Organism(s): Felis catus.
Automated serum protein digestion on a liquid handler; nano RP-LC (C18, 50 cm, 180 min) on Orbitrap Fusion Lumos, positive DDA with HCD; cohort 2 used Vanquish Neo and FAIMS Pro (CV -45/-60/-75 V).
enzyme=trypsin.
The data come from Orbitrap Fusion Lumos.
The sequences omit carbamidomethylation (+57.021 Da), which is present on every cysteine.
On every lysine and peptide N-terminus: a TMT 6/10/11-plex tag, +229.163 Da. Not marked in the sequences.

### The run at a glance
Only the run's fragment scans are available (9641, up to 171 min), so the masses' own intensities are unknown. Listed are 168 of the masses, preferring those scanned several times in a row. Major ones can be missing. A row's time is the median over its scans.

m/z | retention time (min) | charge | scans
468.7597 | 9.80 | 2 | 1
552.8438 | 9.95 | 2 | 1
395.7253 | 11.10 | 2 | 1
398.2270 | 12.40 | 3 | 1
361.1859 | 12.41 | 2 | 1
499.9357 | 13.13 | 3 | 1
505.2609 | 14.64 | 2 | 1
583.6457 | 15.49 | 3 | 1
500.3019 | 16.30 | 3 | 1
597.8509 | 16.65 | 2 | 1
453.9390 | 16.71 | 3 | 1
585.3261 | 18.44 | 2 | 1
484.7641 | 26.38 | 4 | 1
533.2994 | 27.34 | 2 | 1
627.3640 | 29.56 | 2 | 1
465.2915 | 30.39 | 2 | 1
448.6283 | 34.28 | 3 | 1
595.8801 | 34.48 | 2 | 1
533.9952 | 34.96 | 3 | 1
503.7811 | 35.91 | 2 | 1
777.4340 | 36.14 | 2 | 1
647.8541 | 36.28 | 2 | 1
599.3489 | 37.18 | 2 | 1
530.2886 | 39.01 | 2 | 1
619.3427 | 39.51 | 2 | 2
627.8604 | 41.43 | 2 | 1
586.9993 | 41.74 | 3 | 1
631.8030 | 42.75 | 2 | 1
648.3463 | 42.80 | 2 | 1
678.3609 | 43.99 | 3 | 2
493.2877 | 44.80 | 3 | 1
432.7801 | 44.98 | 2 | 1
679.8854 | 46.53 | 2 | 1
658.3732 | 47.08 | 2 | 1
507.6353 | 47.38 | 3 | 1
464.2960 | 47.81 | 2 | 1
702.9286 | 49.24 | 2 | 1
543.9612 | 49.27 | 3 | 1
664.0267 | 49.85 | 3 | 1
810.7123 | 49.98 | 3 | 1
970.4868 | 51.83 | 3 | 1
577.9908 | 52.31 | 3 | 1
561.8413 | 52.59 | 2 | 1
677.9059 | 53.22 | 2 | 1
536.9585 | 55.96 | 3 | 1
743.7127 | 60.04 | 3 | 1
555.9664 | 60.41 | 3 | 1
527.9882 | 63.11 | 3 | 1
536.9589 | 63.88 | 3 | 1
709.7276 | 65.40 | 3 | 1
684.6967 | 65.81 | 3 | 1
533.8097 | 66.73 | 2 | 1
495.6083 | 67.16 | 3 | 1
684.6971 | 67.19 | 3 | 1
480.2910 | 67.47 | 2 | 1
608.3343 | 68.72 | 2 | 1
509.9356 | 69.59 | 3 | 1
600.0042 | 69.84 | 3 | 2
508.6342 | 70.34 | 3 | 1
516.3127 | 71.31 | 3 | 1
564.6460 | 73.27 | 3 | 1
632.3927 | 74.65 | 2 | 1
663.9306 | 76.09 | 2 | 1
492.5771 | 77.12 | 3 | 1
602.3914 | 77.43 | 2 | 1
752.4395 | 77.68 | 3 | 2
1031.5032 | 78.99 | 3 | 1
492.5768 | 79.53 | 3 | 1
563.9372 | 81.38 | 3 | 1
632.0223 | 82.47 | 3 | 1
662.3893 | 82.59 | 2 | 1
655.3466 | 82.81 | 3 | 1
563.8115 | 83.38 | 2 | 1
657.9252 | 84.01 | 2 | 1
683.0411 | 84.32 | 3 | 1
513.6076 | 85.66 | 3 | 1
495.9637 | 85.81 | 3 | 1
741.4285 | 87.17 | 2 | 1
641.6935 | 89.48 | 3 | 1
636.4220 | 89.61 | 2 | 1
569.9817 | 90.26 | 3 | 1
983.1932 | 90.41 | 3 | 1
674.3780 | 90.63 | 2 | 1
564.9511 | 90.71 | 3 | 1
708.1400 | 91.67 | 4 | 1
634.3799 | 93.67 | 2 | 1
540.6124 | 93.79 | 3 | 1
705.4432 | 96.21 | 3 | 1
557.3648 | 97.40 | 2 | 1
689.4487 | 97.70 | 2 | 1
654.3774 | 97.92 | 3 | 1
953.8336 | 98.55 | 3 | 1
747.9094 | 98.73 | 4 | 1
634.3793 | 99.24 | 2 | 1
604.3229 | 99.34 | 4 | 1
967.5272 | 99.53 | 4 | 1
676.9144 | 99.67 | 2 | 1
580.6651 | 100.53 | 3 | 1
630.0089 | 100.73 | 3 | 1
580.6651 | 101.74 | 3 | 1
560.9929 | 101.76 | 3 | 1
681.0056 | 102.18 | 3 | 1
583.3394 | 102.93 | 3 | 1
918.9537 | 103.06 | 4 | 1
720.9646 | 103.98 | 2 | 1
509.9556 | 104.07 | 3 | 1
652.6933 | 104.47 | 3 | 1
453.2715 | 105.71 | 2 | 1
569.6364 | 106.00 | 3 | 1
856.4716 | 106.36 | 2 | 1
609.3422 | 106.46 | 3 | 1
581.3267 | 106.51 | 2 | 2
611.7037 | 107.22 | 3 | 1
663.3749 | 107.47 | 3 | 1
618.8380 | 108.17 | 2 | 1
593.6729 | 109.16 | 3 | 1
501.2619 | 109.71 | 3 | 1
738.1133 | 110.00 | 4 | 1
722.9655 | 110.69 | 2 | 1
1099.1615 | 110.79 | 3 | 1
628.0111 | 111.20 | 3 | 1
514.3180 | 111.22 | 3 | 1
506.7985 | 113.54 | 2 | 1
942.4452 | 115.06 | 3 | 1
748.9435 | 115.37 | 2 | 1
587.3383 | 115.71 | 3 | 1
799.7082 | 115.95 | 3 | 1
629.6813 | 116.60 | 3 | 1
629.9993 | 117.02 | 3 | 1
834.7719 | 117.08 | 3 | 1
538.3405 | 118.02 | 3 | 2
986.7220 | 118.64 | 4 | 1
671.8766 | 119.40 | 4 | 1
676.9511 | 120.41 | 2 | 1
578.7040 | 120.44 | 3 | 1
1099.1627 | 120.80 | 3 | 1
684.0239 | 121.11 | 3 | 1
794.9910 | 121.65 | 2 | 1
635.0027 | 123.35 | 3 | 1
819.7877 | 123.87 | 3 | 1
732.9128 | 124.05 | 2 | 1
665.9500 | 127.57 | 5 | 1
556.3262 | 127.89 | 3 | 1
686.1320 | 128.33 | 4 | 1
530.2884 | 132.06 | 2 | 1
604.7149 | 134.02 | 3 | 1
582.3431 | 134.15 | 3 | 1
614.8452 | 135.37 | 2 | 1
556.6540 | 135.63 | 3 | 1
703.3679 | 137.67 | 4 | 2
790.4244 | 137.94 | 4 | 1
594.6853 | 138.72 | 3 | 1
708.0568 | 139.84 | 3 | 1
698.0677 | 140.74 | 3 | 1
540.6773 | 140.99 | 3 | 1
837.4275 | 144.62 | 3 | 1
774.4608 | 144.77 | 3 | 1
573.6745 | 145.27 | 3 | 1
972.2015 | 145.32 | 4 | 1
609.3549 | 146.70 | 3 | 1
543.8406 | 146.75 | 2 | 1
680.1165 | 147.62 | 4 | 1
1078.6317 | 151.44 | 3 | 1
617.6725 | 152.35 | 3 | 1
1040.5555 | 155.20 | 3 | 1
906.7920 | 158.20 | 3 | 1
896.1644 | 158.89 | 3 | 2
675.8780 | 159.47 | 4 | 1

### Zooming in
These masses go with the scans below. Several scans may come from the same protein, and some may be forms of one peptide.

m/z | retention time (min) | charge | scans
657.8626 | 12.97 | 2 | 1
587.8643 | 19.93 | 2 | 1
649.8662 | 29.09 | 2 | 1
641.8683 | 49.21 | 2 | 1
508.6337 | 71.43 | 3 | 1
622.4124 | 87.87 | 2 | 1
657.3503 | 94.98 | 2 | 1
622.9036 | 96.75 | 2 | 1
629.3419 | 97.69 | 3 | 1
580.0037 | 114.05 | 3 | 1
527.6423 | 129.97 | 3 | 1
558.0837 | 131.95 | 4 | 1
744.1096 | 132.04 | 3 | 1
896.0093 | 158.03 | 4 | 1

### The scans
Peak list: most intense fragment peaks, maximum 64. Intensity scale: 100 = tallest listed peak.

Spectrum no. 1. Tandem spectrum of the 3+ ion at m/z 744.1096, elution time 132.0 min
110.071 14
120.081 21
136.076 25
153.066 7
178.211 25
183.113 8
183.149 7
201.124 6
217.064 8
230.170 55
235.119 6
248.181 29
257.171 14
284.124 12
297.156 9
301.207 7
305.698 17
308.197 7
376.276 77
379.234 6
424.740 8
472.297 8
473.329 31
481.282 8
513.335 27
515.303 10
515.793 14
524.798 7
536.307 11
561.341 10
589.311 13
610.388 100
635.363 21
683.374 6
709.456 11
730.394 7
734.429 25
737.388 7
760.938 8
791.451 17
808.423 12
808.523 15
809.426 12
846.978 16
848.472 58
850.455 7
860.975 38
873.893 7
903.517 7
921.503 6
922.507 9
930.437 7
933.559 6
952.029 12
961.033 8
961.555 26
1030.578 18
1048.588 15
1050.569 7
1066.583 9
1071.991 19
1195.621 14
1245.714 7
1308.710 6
Proposed peptide: LEYVGGISM[+15.9949]LIVVPHK via the M+1 peak
Conf.: near certain
Annotation:
110.071 14 H immonium
120.081 21 n/a
136.076 25 Y immonium
153.066 7 n/a
178.211 25 n/a
183.113 8 int. IS-H2O
183.149 7 n/a
201.124 6 int. IS
217.064 8 n/a
230.170 55 tag ion
235.119 6 int. PH
248.181 29 n/a
257.171 14 y2(2+)
284.124 12 n/a
297.156 9 n/a
301.207 7 n/a
305.698 17 y3(2+)
308.197 7 n/a
376.276 77 y1
379.234 6 n/a
424.740 8 n/a
472.297 8 b2
473.329 31 n/a
481.282 8 n/a
513.335 27 y2
515.303 10 n/a
515.793 14 n/a
524.798 7 n/a
536.307 11 n/a
561.341 10 n/a
589.311 13 n/a
610.388 100 y3
635.363 21 b3
683.374 6 n/a
709.456 11 y4
730.394 7 n/a
734.429 25 b4
737.388 7 n/a
760.938 8 n/a
791.451 17 b5
808.423 12 n/a
808.523 15 y5
809.426 12 n/a
846.978 16 n/a
848.472 58 b6
850.455 7 n/a
860.975 38 n/a
873.893 7 n/a
903.517 7 n/a
921.503 6 n/a
922.507 9 n/a
930.437 7 n/a
933.559 6 a7
952.029 12 n/a
961.033 8 n/a
961.555 26 b7
1030.578 18 b8-H2O
1048.588 15 b8
1050.569 7 n/a
1066.583 9 n/a
1071.991 19 n/a
1195.621 14 b9
1245.714 7 n/a
1308.710 6 b10

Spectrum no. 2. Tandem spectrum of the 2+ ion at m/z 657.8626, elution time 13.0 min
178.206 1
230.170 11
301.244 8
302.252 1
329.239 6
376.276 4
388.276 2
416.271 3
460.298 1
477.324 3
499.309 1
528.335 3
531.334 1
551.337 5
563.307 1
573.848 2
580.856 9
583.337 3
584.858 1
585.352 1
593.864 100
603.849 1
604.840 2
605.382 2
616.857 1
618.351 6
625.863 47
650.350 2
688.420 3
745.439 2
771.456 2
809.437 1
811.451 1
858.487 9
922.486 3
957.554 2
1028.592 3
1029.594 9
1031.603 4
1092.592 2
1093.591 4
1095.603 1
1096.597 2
Proposed peptide: VSM[+15.9949]M[+15.9949]QTK
Conf.: very likely
Annotation:
178.206 1 n/a
230.170 11 tag ion
301.244 8 a1
302.252 1 n/a
329.239 6 b1
376.276 4 y1
388.276 2 a2
416.271 3 b2
460.298 1 y2-NH3
477.324 3 y2
499.309 1 b3-CH4SO
528.335 3 n/a
531.334 1 n/a
551.337 5 n/a
563.307 1 b3
573.848 2 n/a
580.856 9 n/a
583.337 3 n/a
584.858 1 n/a
585.352 1 n/a
593.864 100 n/a
603.849 1 n/a
604.840 2 n/a
605.382 2 y3
616.857 1 n/a
618.351 6 n/a
625.863 47 parent-CH4SO(2+)
650.350 2 n/a
688.420 3 y4-CH4SO
745.439 2 n/a
771.456 2 n/a
809.437 1 n/a
811.451 1 n/a
858.487 9 n/a
922.486 3 y6-CH4SO
957.554 2 n/a
1028.592 3 n/a
1029.594 9 n/a
1031.603 4 n/a
1092.592 2 n/a
1093.591 4 n/a
1095.603 1 n/a
1096.597 2 n/a

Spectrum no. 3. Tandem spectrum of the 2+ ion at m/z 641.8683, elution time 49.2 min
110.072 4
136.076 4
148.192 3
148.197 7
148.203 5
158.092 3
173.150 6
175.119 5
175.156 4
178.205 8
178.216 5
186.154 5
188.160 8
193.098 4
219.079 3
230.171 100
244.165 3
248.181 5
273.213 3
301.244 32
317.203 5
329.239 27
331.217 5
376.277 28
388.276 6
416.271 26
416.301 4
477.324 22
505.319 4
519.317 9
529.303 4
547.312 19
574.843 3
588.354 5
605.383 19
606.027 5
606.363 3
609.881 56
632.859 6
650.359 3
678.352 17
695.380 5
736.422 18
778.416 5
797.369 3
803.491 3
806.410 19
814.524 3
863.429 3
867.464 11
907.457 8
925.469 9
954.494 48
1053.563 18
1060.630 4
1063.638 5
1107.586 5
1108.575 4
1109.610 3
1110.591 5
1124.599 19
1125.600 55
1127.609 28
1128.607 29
Relative to scan 2, the neutral mass is about 31.99 Da lighter. Shared peaks include scan 2's b1, b2, y1, y2 and y3.
Proposed peptide: VSMMQTK
Conf.: near certain
Annotation:
110.072 4 n/a
136.076 4 n/a
148.192 3 n/a
148.197 7 n/a
148.203 5 n/a
158.092 3 n/a
173.150 6 n/a
175.119 5 n/a
175.156 4 n/a
178.205 8 n/a
178.216 5 n/a
186.154 5 n/a
188.160 8 n/a
193.098 4 n/a
219.079 3 int. SM
230.171 100 tag ion
244.165 3 n/a
248.181 5 n/a
273.213 3 n/a
301.244 32 a1
317.203 5 n/a
329.239 27 b1
331.217 5 n/a
376.277 28 y1
388.276 6 a2
416.271 26 b2
416.301 4 n/a
477.324 22 y2
505.319 4 n/a
519.317 9 a3
529.303 4 b3-H2O
547.312 19 b3
574.843 3 n/a
588.354 5 y3-NH3
605.383 19 y3
606.027 5 n/a
606.363 3 n/a
609.881 56 n/a
632.859 6 parent-H2O(2+)
650.359 3 a4
678.352 17 b4
695.380 5 n/a
736.422 18 y4
778.416 5 a5
797.369 3 n/a
803.491 3 n/a
806.410 19 b5
814.524 3 n/a
863.429 3 n/a
867.464 11 y5
907.457 8 b6
925.469 9 n/a
954.494 48 y6
1053.563 18 n/a
1060.630 4 n/a
1063.638 5 n/a
1107.586 5 n/a
1108.575 4 n/a
1109.610 3 n/a
1110.591 5 n/a
1124.599 19 n/a
1125.600 55 n/a
1127.609 28 n/a
1128.607 29 n/a

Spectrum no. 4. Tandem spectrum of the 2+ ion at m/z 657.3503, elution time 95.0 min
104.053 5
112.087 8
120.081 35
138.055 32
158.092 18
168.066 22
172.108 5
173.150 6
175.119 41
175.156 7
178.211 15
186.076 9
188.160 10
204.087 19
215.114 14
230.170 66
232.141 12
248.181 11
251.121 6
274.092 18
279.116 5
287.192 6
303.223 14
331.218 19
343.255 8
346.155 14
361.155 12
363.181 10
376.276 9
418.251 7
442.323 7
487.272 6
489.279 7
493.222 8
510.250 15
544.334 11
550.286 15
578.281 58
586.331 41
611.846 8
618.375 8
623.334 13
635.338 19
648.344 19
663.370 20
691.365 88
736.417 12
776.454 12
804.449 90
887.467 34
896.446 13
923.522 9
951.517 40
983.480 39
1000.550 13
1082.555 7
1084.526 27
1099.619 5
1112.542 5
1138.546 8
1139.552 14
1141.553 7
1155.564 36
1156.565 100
Proposed peptide: TSCLLFMGR
Conf.: near certain
Annotation:
104.053 5 M immonium
112.087 8 R-NH3 immonium
120.081 35 F immonium
138.055 32 n/a
158.092 18 y1-NH3
168.066 22 n/a
172.108 5 n/a
173.150 6 n/a
175.119 41 y1
175.156 7 n/a
178.211 15 n/a
186.076 9 n/a
188.160 10 n/a
204.087 19 n/a
215.114 14 y2-NH3
230.170 66 tag ion
232.141 12 y2
248.181 11 n/a
251.121 6 int. FM-CO
274.092 18 n/a
279.116 5 int. FM
287.192 6 n/a
303.223 14 a1
331.218 19 b1
343.255 8 n/a
346.155 14 y3-NH3
361.155 12 int. SCL
363.181 10 y3
376.276 9 n/a
418.251 7 b2
442.323 7 n/a
487.272 6 n/a
489.279 7 n/a
493.222 8 y4-NH3
510.250 15 y4
544.334 11 n/a
550.286 15 a3
578.281 58 b3
586.331 41 n/a
611.846 8 n/a
618.375 8 n/a
623.334 13 y5
635.338 19 n/a
648.344 19 parent-H2O(2+)
663.370 20 a4
691.365 88 b4
736.417 12 y6
776.454 12 a5
804.449 90 b5
887.467 34 n/a
896.446 13 y7
923.522 9 a6
951.517 40 b6
983.480 39 y8
1000.550 13 n/a
1082.555 7 b7
1084.526 27 n/a
1099.619 5 n/a
1112.542 5 n/a
1138.546 8 n/a
1139.552 14 n/a
1141.553 7 n/a
1155.564 36 n/a
1156.565 100 n/a

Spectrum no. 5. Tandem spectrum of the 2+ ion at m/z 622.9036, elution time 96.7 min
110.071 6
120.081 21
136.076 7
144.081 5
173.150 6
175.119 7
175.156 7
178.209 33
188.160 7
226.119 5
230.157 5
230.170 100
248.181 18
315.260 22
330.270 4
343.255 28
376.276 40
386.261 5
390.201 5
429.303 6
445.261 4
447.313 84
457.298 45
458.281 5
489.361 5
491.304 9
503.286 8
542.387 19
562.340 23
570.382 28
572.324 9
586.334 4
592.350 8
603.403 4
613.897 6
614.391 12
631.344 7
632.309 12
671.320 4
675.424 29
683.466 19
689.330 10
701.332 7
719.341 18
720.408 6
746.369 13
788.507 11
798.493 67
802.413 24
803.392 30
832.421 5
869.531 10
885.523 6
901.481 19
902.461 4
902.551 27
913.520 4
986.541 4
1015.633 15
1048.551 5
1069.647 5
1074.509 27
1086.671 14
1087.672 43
Proposed peptide: LNILN[+0.9840]AK
Conf.: near certain
Annotation:
110.071 6 n/a
120.081 21 n/a
136.076 7 n/a
144.081 5 n/a
173.150 6 n/a
175.119 7 n/a
175.156 7 n/a
178.209 33 n/a
188.160 7 n/a
226.119 5 n/a
230.157 5 n/a
230.170 100 tag ion
248.181 18 n/a
315.260 22 a1
330.270 4 n/a
343.255 28 b1
376.276 40 y1
386.261 5 n/a
390.201 5 n/a
429.303 6 a2
445.261 4 n/a
447.313 84 y2
457.298 45 b2
458.281 5 n/a
489.361 5 n/a
491.304 9 n/a
503.286 8 n/a
542.387 19 a3
562.340 23 y3
570.382 28 b3
572.324 9 n/a
586.334 4 n/a
592.350 8 n/a
603.403 4 n/a
613.897 6 parent-H2O(2+)
614.391 12 parent-NH3(2+)
631.344 7 n/a
632.309 12 n/a
671.320 4 n/a
675.424 29 y4
683.466 19 b4
689.330 10 n/a
701.332 7 n/a
719.341 18 n/a
720.408 6 n/a
746.369 13 n/a
788.507 11 y5
798.493 67 b5
802.413 24 n/a
803.392 30 n/a
832.421 5 n/a
869.531 10 b6
885.523 6 y6-NH3
901.481 19 n/a
902.461 4 n/a
902.551 27 y6
913.520 4 n/a
986.541 4 n/a
1015.633 15 n/a
1048.551 5 n/a
1069.647 5 n/a
1074.509 27 n/a
1086.671 14 n/a
1087.672 43 n/a

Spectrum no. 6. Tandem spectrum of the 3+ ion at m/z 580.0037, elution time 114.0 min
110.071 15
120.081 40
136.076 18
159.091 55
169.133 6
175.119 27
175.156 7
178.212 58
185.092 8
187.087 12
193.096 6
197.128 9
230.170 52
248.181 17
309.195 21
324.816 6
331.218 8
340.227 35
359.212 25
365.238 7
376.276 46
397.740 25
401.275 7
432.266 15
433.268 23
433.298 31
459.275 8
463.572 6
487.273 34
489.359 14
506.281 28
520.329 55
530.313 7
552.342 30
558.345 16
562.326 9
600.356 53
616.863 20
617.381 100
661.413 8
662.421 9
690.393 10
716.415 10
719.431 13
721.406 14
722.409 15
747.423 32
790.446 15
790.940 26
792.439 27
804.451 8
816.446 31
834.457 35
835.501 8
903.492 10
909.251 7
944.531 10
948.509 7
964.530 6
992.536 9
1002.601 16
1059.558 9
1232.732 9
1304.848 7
Proposed peptide: Q[+0.9840]FPILDDFKR
Conf.: near certain
Annotation:
110.071 15 n/a
120.081 40 F immonium
136.076 18 n/a
159.091 55 n/a
169.133 6 n/a
175.119 27 y1
175.156 7 n/a
178.212 58 n/a
185.092 8 n/a
187.087 12 n/a
193.096 6 n/a
197.128 9 n/a
230.170 52 tag ion
248.181 17 n/a
309.195 21 n/a
324.816 6 n/a
331.218 8 a1
340.227 35 y3(2+)
359.212 25 b1
365.238 7 n/a
376.276 46 n/a
397.740 25 y4(2+)
401.275 7 n/a
432.266 15 n/a
433.268 23 n/a
433.298 31 n/a
459.275 8 n/a
463.572 6 n/a
487.273 34 n/a
489.359 14 n/a
506.281 28 b2
520.329 55 n/a
530.313 7 n/a
552.342 30 n/a
558.345 16 n/a
562.326 9 n/a
600.356 53 n/a
616.863 20 y8(2+)
617.381 100 n/a
661.413 8 n/a
662.421 9 y3-NH3
690.393 10 y9(2+)
716.415 10 b4
719.431 13 n/a
721.406 14 n/a
722.409 15 n/a
747.423 32 n/a
790.446 15 n/a
790.940 26 n/a
792.439 27 n/a
804.451 8 n/a
816.446 31 n/a
834.457 35 n/a
835.501 8 n/a
903.492 10 n/a
909.251 7 n/a
944.531 10 b6
948.509 7 n/a
964.530 6 n/a
992.536 9 n/a
1002.601 16 n/a
1059.558 9 b7
1232.732 9 y8
1304.848 7 n/a

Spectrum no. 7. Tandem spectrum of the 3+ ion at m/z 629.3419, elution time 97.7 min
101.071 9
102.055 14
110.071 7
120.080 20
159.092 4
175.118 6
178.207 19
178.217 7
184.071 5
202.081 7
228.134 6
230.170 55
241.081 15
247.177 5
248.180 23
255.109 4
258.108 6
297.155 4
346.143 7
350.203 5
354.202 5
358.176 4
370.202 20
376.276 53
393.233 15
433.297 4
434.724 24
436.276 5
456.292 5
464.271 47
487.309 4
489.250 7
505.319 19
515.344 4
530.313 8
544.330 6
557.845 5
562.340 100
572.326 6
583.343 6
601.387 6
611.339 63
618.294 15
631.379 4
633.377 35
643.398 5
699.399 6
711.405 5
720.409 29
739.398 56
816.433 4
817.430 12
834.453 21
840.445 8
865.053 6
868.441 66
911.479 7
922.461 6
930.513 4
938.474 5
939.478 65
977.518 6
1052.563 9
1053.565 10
Proposed peptide: YAFQEALNSAGEK
Conf.: near certain
Annotation:
101.071 9 Q immonium
102.055 14 E immonium
110.071 7 n/a
120.080 20 F immonium
159.092 4 n/a
175.118 6 n/a
178.207 19 n/a
178.217 7 n/a
184.071 5 int. NS-H2O
202.081 7 int. NS
228.134 6 int. LN
230.170 55 tag ion
241.081 15 n/a
247.177 5 n/a
248.180 23 n/a
255.109 4 n/a
258.108 6 int. QE
297.155 4 n/a
346.143 7 n/a
350.203 5 n/a
354.202 5 n/a
358.176 4 n/a
370.202 20 n/a
376.276 53 y1
393.233 15 b1
433.297 4 n/a
434.724 24 n/a
436.276 5 a2
456.292 5 n/a
464.271 47 b2
487.309 4 y2-H2O
489.250 7 n/a
505.319 19 y2
515.344 4 n/a
530.313 8 n/a
544.330 6 y3-H2O
557.845 5 n/a
562.340 100 y3
572.326 6 n/a
583.343 6 a3
601.387 6 n/a
611.339 63 b3
618.294 15 n/a
631.379 4 n/a
633.377 35 y4
643.398 5 n/a
699.399 6 n/a
711.405 5 a4
720.409 29 y5
739.398 56 b4
816.433 4 n/a
817.430 12 y6-NH3
834.453 21 y6
840.445 8 a5
865.053 6 n/a
868.441 66 b5
911.479 7 a6
922.461 6 n/a
930.513 4 y7-NH3
938.474 5 n/a
939.478 65 b6
977.518 6 n/a
1052.563 9 b7
1053.565 10 b7 M+1

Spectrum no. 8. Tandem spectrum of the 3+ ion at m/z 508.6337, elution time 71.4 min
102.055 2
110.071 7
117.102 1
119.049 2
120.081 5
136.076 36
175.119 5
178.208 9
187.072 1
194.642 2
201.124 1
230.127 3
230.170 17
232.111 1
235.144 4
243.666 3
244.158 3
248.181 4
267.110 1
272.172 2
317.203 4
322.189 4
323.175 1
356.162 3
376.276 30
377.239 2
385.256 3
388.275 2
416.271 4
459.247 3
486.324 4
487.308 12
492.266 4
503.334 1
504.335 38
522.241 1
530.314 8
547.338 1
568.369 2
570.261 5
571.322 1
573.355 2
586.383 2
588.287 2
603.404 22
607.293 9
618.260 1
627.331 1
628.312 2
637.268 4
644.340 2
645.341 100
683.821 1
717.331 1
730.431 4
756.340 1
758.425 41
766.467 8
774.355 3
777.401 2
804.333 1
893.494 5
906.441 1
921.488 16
Proposed peptide: SVNDLYVQK
Conf.: near certain
Annotation:
102.055 2 n/a
110.071 7 n/a
117.102 1 n/a
119.049 2 n/a
120.081 5 n/a
136.076 36 Y immonium
175.119 5 n/a
178.208 9 n/a
187.072 1 n/a
194.642 2 n/a
201.124 1 n/a
230.127 3 n/a
230.170 17 tag ion
232.111 1 n/a
235.144 4 n/a
243.666 3 n/a
244.158 3 y2-NH3(2+)
248.181 4 n/a
267.110 1 n/a
272.172 2 n/a
317.203 4 b1
322.189 4 n/a
323.175 1 n/a
356.162 3 n/a
376.276 30 y1
377.239 2 n/a
385.256 3 n/a
388.275 2 a2
416.271 4 b2
459.247 3 n/a
486.324 4 y2-H2O
487.308 12 y2-NH3
492.266 4 n/a
503.334 1 n/a
504.335 38 y2
522.241 1 n/a
530.314 8 b3
547.338 1 n/a
568.369 2 n/a
570.261 5 n/a
571.322 1 n/a
573.355 2 n/a
586.383 2 n/a
588.287 2 n/a
603.404 22 y3
607.293 9 n/a
618.260 1 n/a
627.331 1 b4-H2O
628.312 2 b4-NH3
637.268 4 n/a
644.340 2 n/a
645.341 100 b4
683.821 1 n/a
717.331 1 n/a
730.431 4 a5
756.340 1 n/a
758.425 41 b5
766.467 8 y4
774.355 3 n/a
777.401 2 n/a
804.333 1 n/a
893.494 5 a6
906.441 1 n/a
921.488 16 b6

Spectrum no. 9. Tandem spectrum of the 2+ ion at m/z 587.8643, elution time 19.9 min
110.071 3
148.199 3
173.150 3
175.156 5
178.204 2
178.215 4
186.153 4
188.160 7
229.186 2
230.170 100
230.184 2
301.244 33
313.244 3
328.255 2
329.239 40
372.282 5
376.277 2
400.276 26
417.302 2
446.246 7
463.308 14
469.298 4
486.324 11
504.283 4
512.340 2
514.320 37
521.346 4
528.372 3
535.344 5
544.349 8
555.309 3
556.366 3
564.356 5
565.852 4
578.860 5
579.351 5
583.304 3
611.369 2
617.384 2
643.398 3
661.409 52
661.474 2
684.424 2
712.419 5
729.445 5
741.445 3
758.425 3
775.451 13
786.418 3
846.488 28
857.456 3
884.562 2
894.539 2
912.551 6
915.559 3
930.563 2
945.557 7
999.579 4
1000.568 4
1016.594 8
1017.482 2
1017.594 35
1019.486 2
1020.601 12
Proposed peptide: VANPTKS
Conf.: very likely
Annotation:
110.071 3 n/a
148.199 3 n/a
173.150 3 n/a
175.156 5 n/a
178.204 2 n/a
178.215 4 n/a
186.153 4 n/a
188.160 7 n/a
229.186 2 n/a
230.170 100 tag ion
230.184 2 n/a
301.244 33 a1
313.244 3 n/a
328.255 2 n/a
329.239 40 b1
372.282 5 a2
376.277 2 n/a
400.276 26 b2
417.302 2 n/a
446.246 7 n/a
463.308 14 y2
469.298 4 n/a
486.324 11 a3
504.283 4 n/a
512.340 2 n/a
514.320 37 b3
521.346 4 n/a
528.372 3 n/a
535.344 5 b6(2+)
544.349 8 n/a
555.309 3 n/a
556.366 3 int. PTK
564.356 5 y3
565.852 4 n/a
578.860 5 parent-H2O(2+)
579.351 5 parent-NH3(2+)
583.304 3 n/a
611.369 2 b4
617.384 2 n/a
643.398 3 y4-H2O
661.409 52 y4
661.474 2 n/a
684.424 2 a5
712.419 5 b5
729.445 5 n/a
741.445 3 n/a
758.425 3 y5-NH3
775.451 13 y5
786.418 3 n/a
846.488 28 y6
857.456 3 n/a
884.562 2 n/a
894.539 2 n/a
912.551 6 n/a
915.559 3 n/a
930.563 2 n/a
945.557 7 n/a
999.579 4 n/a
1000.568 4 n/a
1016.594 8 n/a
1017.482 2 n/a
1017.594 35 n/a
1019.486 2 n/a
1020.601 12 n/a

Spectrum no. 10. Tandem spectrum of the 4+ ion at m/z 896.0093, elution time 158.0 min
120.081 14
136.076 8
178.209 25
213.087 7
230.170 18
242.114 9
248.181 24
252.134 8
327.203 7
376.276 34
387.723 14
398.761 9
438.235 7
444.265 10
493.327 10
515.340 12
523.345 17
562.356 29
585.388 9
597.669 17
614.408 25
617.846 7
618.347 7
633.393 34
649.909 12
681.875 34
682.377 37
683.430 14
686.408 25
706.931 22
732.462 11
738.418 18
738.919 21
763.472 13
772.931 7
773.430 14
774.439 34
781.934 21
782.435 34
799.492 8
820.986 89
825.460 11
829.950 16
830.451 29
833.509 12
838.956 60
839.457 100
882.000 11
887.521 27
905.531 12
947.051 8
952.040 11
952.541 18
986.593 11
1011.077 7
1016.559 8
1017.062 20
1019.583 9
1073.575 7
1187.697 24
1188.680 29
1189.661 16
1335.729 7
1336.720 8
Proposed peptide: GLIKDALENIDPATQIMILNCIYFK
Conf.: near certain
Annotation:
120.081 14 F immonium
136.076 8 Y immonium
178.209 25 n/a
213.087 7 n/a
230.170 18 tag ion
242.114 9 n/a
248.181 24 n/a
252.134 8 n/a
327.203 7 n/a
376.276 34 y1
387.723 14 n/a
398.761 9 n/a
438.235 7 n/a
444.265 10 n/a
493.327 10 b5(2+)
515.340 12 n/a
523.345 17 y2
562.356 29 n/a
585.388 9 b7(2+)
597.669 17 n/a
614.408 25 n/a
617.846 7 n/a
618.347 7 n/a
633.393 34 n/a
649.909 12 b8(2+)
681.875 34 n/a
682.377 37 n/a
683.430 14 n/a
686.408 25 y3
706.931 22 b9(2+)
732.462 11 n/a
738.418 18 n/a
738.919 21 n/a
763.472 13 b10(2+)
772.931 7 n/a
773.430 14 n/a
774.439 34 n/a
781.934 21 n/a
782.435 34 n/a
799.492 8 y4
820.986 89 b11(2+)
825.460 11 n/a
829.950 16 n/a
830.451 29 n/a
833.509 12 n/a
838.956 60 n/a
839.457 100 n/a
882.000 11 n/a
887.521 27 n/a
905.531 12 n/a
947.051 8 n/a
952.040 11 n/a
952.541 18 n/a
986.593 11 n/a
1011.077 7 b15-NH3(2+)
1016.559 8 n/a
1017.062 20 n/a
1019.583 9 b15(2+)
1073.575 7 y6
1187.697 24 n/a
1188.680 29 n/a
1189.661 16 n/a
1335.729 7 n/a
1336.720 8 n/a
Likely co-fragmented peptide: ATLVCLVSDFYPSGLTVAWK, 3+, precursor 895.83. Ions: b3 515.340, y2 562.356, b4 614.408, y3 633.393, y4 732.462, b5 774.439, y5 833.509, b6 887.521, b7 986.593, y9 1187.697

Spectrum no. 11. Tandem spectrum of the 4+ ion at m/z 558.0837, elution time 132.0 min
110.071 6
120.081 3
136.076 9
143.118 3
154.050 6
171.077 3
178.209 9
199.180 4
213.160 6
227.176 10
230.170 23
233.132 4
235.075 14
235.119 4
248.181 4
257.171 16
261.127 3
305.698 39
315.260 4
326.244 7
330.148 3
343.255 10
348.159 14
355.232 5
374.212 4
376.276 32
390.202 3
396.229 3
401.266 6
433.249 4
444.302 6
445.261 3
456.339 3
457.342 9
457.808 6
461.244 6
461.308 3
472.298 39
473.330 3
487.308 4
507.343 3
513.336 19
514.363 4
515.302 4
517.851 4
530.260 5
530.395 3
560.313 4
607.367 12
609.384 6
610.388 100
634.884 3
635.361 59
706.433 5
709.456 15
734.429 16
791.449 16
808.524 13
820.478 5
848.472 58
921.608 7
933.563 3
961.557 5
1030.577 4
Proposed peptide: LEYVGGISM[+15.9949]LIVVPHK
Conf.: near certain
Annotation:
110.071 6 H immonium
120.081 3 n/a
136.076 9 Y immonium
143.118 3 n/a
154.050 6 n/a
171.077 3 n/a
178.209 9 n/a
199.180 4 int. LI-CO
213.160 6 int. IV
227.176 10 int. LI
230.170 23 tag ion
233.132 4 int. M[+15.9949]L-CO
235.075 14 int. SM[+15.9949]
235.119 4 int. PH
248.181 4 n/a
257.171 16 y2(2+)
261.127 3 int. M[+15.9949]L
305.698 39 y3(2+)
315.260 4 a1
326.244 7 int. LIV
330.148 3 int. ISM[+15.9949]-H2O
343.255 10 b1
348.159 14 int. ISM[+15.9949]
355.232 5 y4(2+)
374.212 4 int. M[+15.9949]LI
376.276 32 y1
390.202 3 n/a
396.229 3 n/a
401.266 6 n/a
433.249 4 n/a
444.302 6 a2
445.261 3 n/a
456.339 3 n/a
457.342 9 n/a
457.808 6 n/a
461.244 6 int. ISM[+15.9949]L
461.308 3 y6(2+)
472.298 39 b2
473.330 3 n/a
487.308 4 n/a
507.343 3 n/a
513.336 19 y2
514.363 4 n/a
515.302 4 n/a
517.851 4 y7(2+)
530.260 5 n/a
530.395 3 n/a
560.313 4 n/a
607.367 12 a3
609.384 6 n/a
610.388 100 y3
634.884 3 y9(2+)
635.361 59 b3
706.433 5 a4
709.456 15 y4
734.429 16 b4
791.449 16 b5
808.524 13 y5
820.478 5 a6
848.472 58 b6
921.608 7 y6
933.563 3 a7
961.557 5 b7
1030.577 4 b8-H2O

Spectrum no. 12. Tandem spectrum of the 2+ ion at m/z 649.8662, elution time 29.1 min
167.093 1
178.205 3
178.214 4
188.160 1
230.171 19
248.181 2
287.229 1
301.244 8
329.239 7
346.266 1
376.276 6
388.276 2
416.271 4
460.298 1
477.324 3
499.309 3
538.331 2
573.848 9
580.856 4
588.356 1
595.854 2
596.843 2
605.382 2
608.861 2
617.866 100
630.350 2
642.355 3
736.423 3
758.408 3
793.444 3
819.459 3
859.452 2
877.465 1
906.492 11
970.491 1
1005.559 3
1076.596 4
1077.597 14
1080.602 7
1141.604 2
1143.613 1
Against scan 2, the neutral mass is about 15.99 Da lighter. The peaks in common include scan 2's b1, b2, y1, y2 and y3.
Proposed peptide: VSM[+15.9949]MQTK
Conf.: very likely
Annotation:
167.093 1 n/a
178.205 3 n/a
178.214 4 n/a
188.160 1 n/a
230.171 19 tag ion
248.181 2 n/a
287.229 1 n/a
301.244 8 a1
329.239 7 b1
346.266 1 n/a
376.276 6 y1
388.276 2 a2
416.271 4 b2
460.298 1 y2-NH3
477.324 3 y2
499.309 3 b3-CH4SO
538.331 2 n/a
573.848 9 n/a
580.856 4 n/a
588.356 1 y3-NH3
595.854 2 n/a
596.843 2 n/a
605.382 2 y3
608.861 2 n/a
617.866 100 parent-CH4SO(2+)
630.350 2 b4-CH4SO
642.355 3 n/a
736.423 3 y4
758.408 3 b5-CH4SO
793.444 3 n/a
819.459 3 y5-CH4SO
859.452 2 b6-CH4SO
877.465 1 n/a
906.492 11 y6-CH4SO
970.491 1 y6
1005.559 3 n/a
1076.596 4 n/a
1077.597 14 n/a
1080.602 7 n/a
1141.604 2 n/a
1143.613 1 n/a

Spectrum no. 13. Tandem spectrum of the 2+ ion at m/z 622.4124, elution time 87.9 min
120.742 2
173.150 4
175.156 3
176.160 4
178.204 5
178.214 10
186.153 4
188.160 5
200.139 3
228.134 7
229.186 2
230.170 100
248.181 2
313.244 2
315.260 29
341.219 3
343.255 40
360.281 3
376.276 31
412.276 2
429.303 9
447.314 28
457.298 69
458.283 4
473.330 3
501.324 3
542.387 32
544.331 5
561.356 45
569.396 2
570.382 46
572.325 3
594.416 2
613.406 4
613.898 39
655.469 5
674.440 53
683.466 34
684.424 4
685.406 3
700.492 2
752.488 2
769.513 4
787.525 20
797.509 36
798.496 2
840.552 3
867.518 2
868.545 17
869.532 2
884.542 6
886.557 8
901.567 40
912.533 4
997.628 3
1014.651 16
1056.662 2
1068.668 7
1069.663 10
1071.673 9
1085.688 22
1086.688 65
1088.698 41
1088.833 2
Relative to scan 5, the neutral mass is about 0.98 Da lighter. Recurring here: that scan's b1, b2, b3, b4, y1 and y2. Moved by the same mass: scan 5's b5 to 797.509, b6 to 868.545, y3 to 561.356, y4 to 674.440, y5 to 787.525.
Proposed peptide: LNILNAK
Conf.: near certain
Annotation:
120.742 2 n/a
173.150 4 n/a
175.156 3 n/a
176.160 4 n/a
178.204 5 n/a
178.214 10 n/a
186.153 4 n/a
188.160 5 n/a
200.139 3 int. NI-CO
228.134 7 int. NI
229.186 2 n/a
230.170 100 tag ion
248.181 2 n/a
313.244 2 n/a
315.260 29 a1
341.219 3 int. NIL
343.255 40 b1
360.281 3 n/a
376.276 31 y1
412.276 2 n/a
429.303 9 a2
447.314 28 y2
457.298 69 b2
458.283 4 n/a
473.330 3 n/a
501.324 3 n/a
542.387 32 a3
544.331 5 y3-NH3
561.356 45 y3
569.396 2 n/a
570.382 46 b3
572.325 3 n/a
594.416 2 n/a
613.406 4 parent-H2O(2+)
613.898 39 parent-NH3(2+)
655.469 5 a4
674.440 53 y4
683.466 34 b4
684.424 4 n/a
685.406 3 n/a
700.492 2 n/a
752.488 2 n/a
769.513 4 a5
787.525 20 y5
797.509 36 b5
798.496 2 n/a
840.552 3 a6
867.518 2 n/a
868.545 17 b6
869.532 2 n/a
884.542 6 y6-NH3
886.557 8 n/a
901.567 40 y6
912.533 4 n/a
997.628 3 n/a
1014.651 16 n/a
1056.662 2 n/a
1068.668 7 n/a
1069.663 10 n/a
1071.673 9 n/a
1085.688 22 n/a
1086.688 65 n/a
1088.698 41 n/a
1088.833 2 n/a

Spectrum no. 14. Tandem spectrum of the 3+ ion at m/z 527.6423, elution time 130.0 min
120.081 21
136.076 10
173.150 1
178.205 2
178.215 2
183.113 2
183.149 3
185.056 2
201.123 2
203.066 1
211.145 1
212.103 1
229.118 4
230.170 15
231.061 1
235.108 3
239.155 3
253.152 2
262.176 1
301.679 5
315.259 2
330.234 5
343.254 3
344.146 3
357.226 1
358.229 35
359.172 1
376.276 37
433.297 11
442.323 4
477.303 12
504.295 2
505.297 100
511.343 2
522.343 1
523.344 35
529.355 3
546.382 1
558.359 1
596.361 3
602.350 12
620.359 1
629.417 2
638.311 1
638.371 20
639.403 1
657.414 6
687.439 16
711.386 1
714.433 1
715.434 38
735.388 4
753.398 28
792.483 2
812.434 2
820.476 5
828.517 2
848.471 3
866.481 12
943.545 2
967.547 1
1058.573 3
Proposed peptide: QFPILDDFK
Conf.: near certain
Annotation:
120.081 21 F immonium
136.076 10 n/a
173.150 1 n/a
178.205 2 n/a
178.215 2 n/a
183.113 2 n/a
183.149 3 int. PI-CO
185.056 2 n/a
201.123 2 int. LD-CO
203.066 1 int. DD-CO
211.145 1 int. PI
212.103 1 n/a
229.118 4 int. LD
230.170 15 tag ion
231.061 1 int. DD
235.108 3 n/a
239.155 3 n/a
253.152 2 n/a
262.176 1 y2(2+)
301.679 5 n/a
315.259 2 n/a
330.234 5 a1
343.254 3 n/a
344.146 3 int. LDD
357.226 1 n/a
358.229 35 b1
359.172 1 n/a
376.276 37 y1
433.297 11 n/a
442.323 4 n/a
477.303 12 a2
504.295 2 n/a
505.297 100 b2
511.343 2 n/a
522.343 1 n/a
523.344 35 y2
529.355 3 n/a
546.382 1 n/a
558.359 1 n/a
596.361 3 n/a
602.350 12 b3
620.359 1 y3-H2O
629.417 2 n/a
638.311 1 n/a
638.371 20 y3
639.403 1 n/a
657.414 6 n/a
687.439 16 a4
711.386 1 n/a
714.433 1 n/a
715.434 38 b4
735.388 4 y4-H2O
753.398 28 y4
792.483 2 n/a
812.434 2 n/a
820.476 5 n/a
828.517 2 b5
848.471 3 y5-H2O
866.481 12 y5
943.545 2 b6
967.547 1 n/a
1058.573 3 b7

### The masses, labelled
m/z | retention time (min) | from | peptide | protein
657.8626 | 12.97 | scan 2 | VSM[+15.9949]M[+15.9949]QTK | SERPIND1
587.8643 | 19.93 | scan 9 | VANPTKS | SERPIND1
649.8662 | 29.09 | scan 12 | VSM[+15.9949]MQTK | SERPIND1
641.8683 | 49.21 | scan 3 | VSMMQTK | SERPIND1
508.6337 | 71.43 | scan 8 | SVNDLYVQK | SERPIND1
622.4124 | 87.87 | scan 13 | LNILNAK | SERPIND1
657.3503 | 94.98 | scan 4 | TSCLLFMGR | SERPIND1
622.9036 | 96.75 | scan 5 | LNILN[+0.9840]AK | SERPIND1
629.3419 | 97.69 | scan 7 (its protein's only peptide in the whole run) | YAFQEALNSAGEK | Thioredoxin domain-containing protein (A0ABI7Z5B6) (rests on one peptide)
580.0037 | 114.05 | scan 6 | Q[+0.9840]FPILDDFKR | SERPIND1
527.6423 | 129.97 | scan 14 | QFPILDDFK | SERPIND1
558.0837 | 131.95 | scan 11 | LEYVGGISM[+15.9949]LIVVPHK | SERPIND1
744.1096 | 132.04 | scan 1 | LEYVGGISM[+15.9949]LIVVPHK via the M+1 peak | SERPIND1
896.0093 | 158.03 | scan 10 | GLIKDALENIDPATQIMILNCIYFK | SERPIND1

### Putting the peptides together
- Scans 1, 2, 3, 4, 5, 6, 8, 9, 10, 11, 12, 13 and 14: 9 peptides of Serpin domain-containing protein (SERPIND1, A0ABI8AET7). These scans cover residues 123-129, 217-235, 269-293, 320-326, 344-359 and 481-496 of its 496 residues.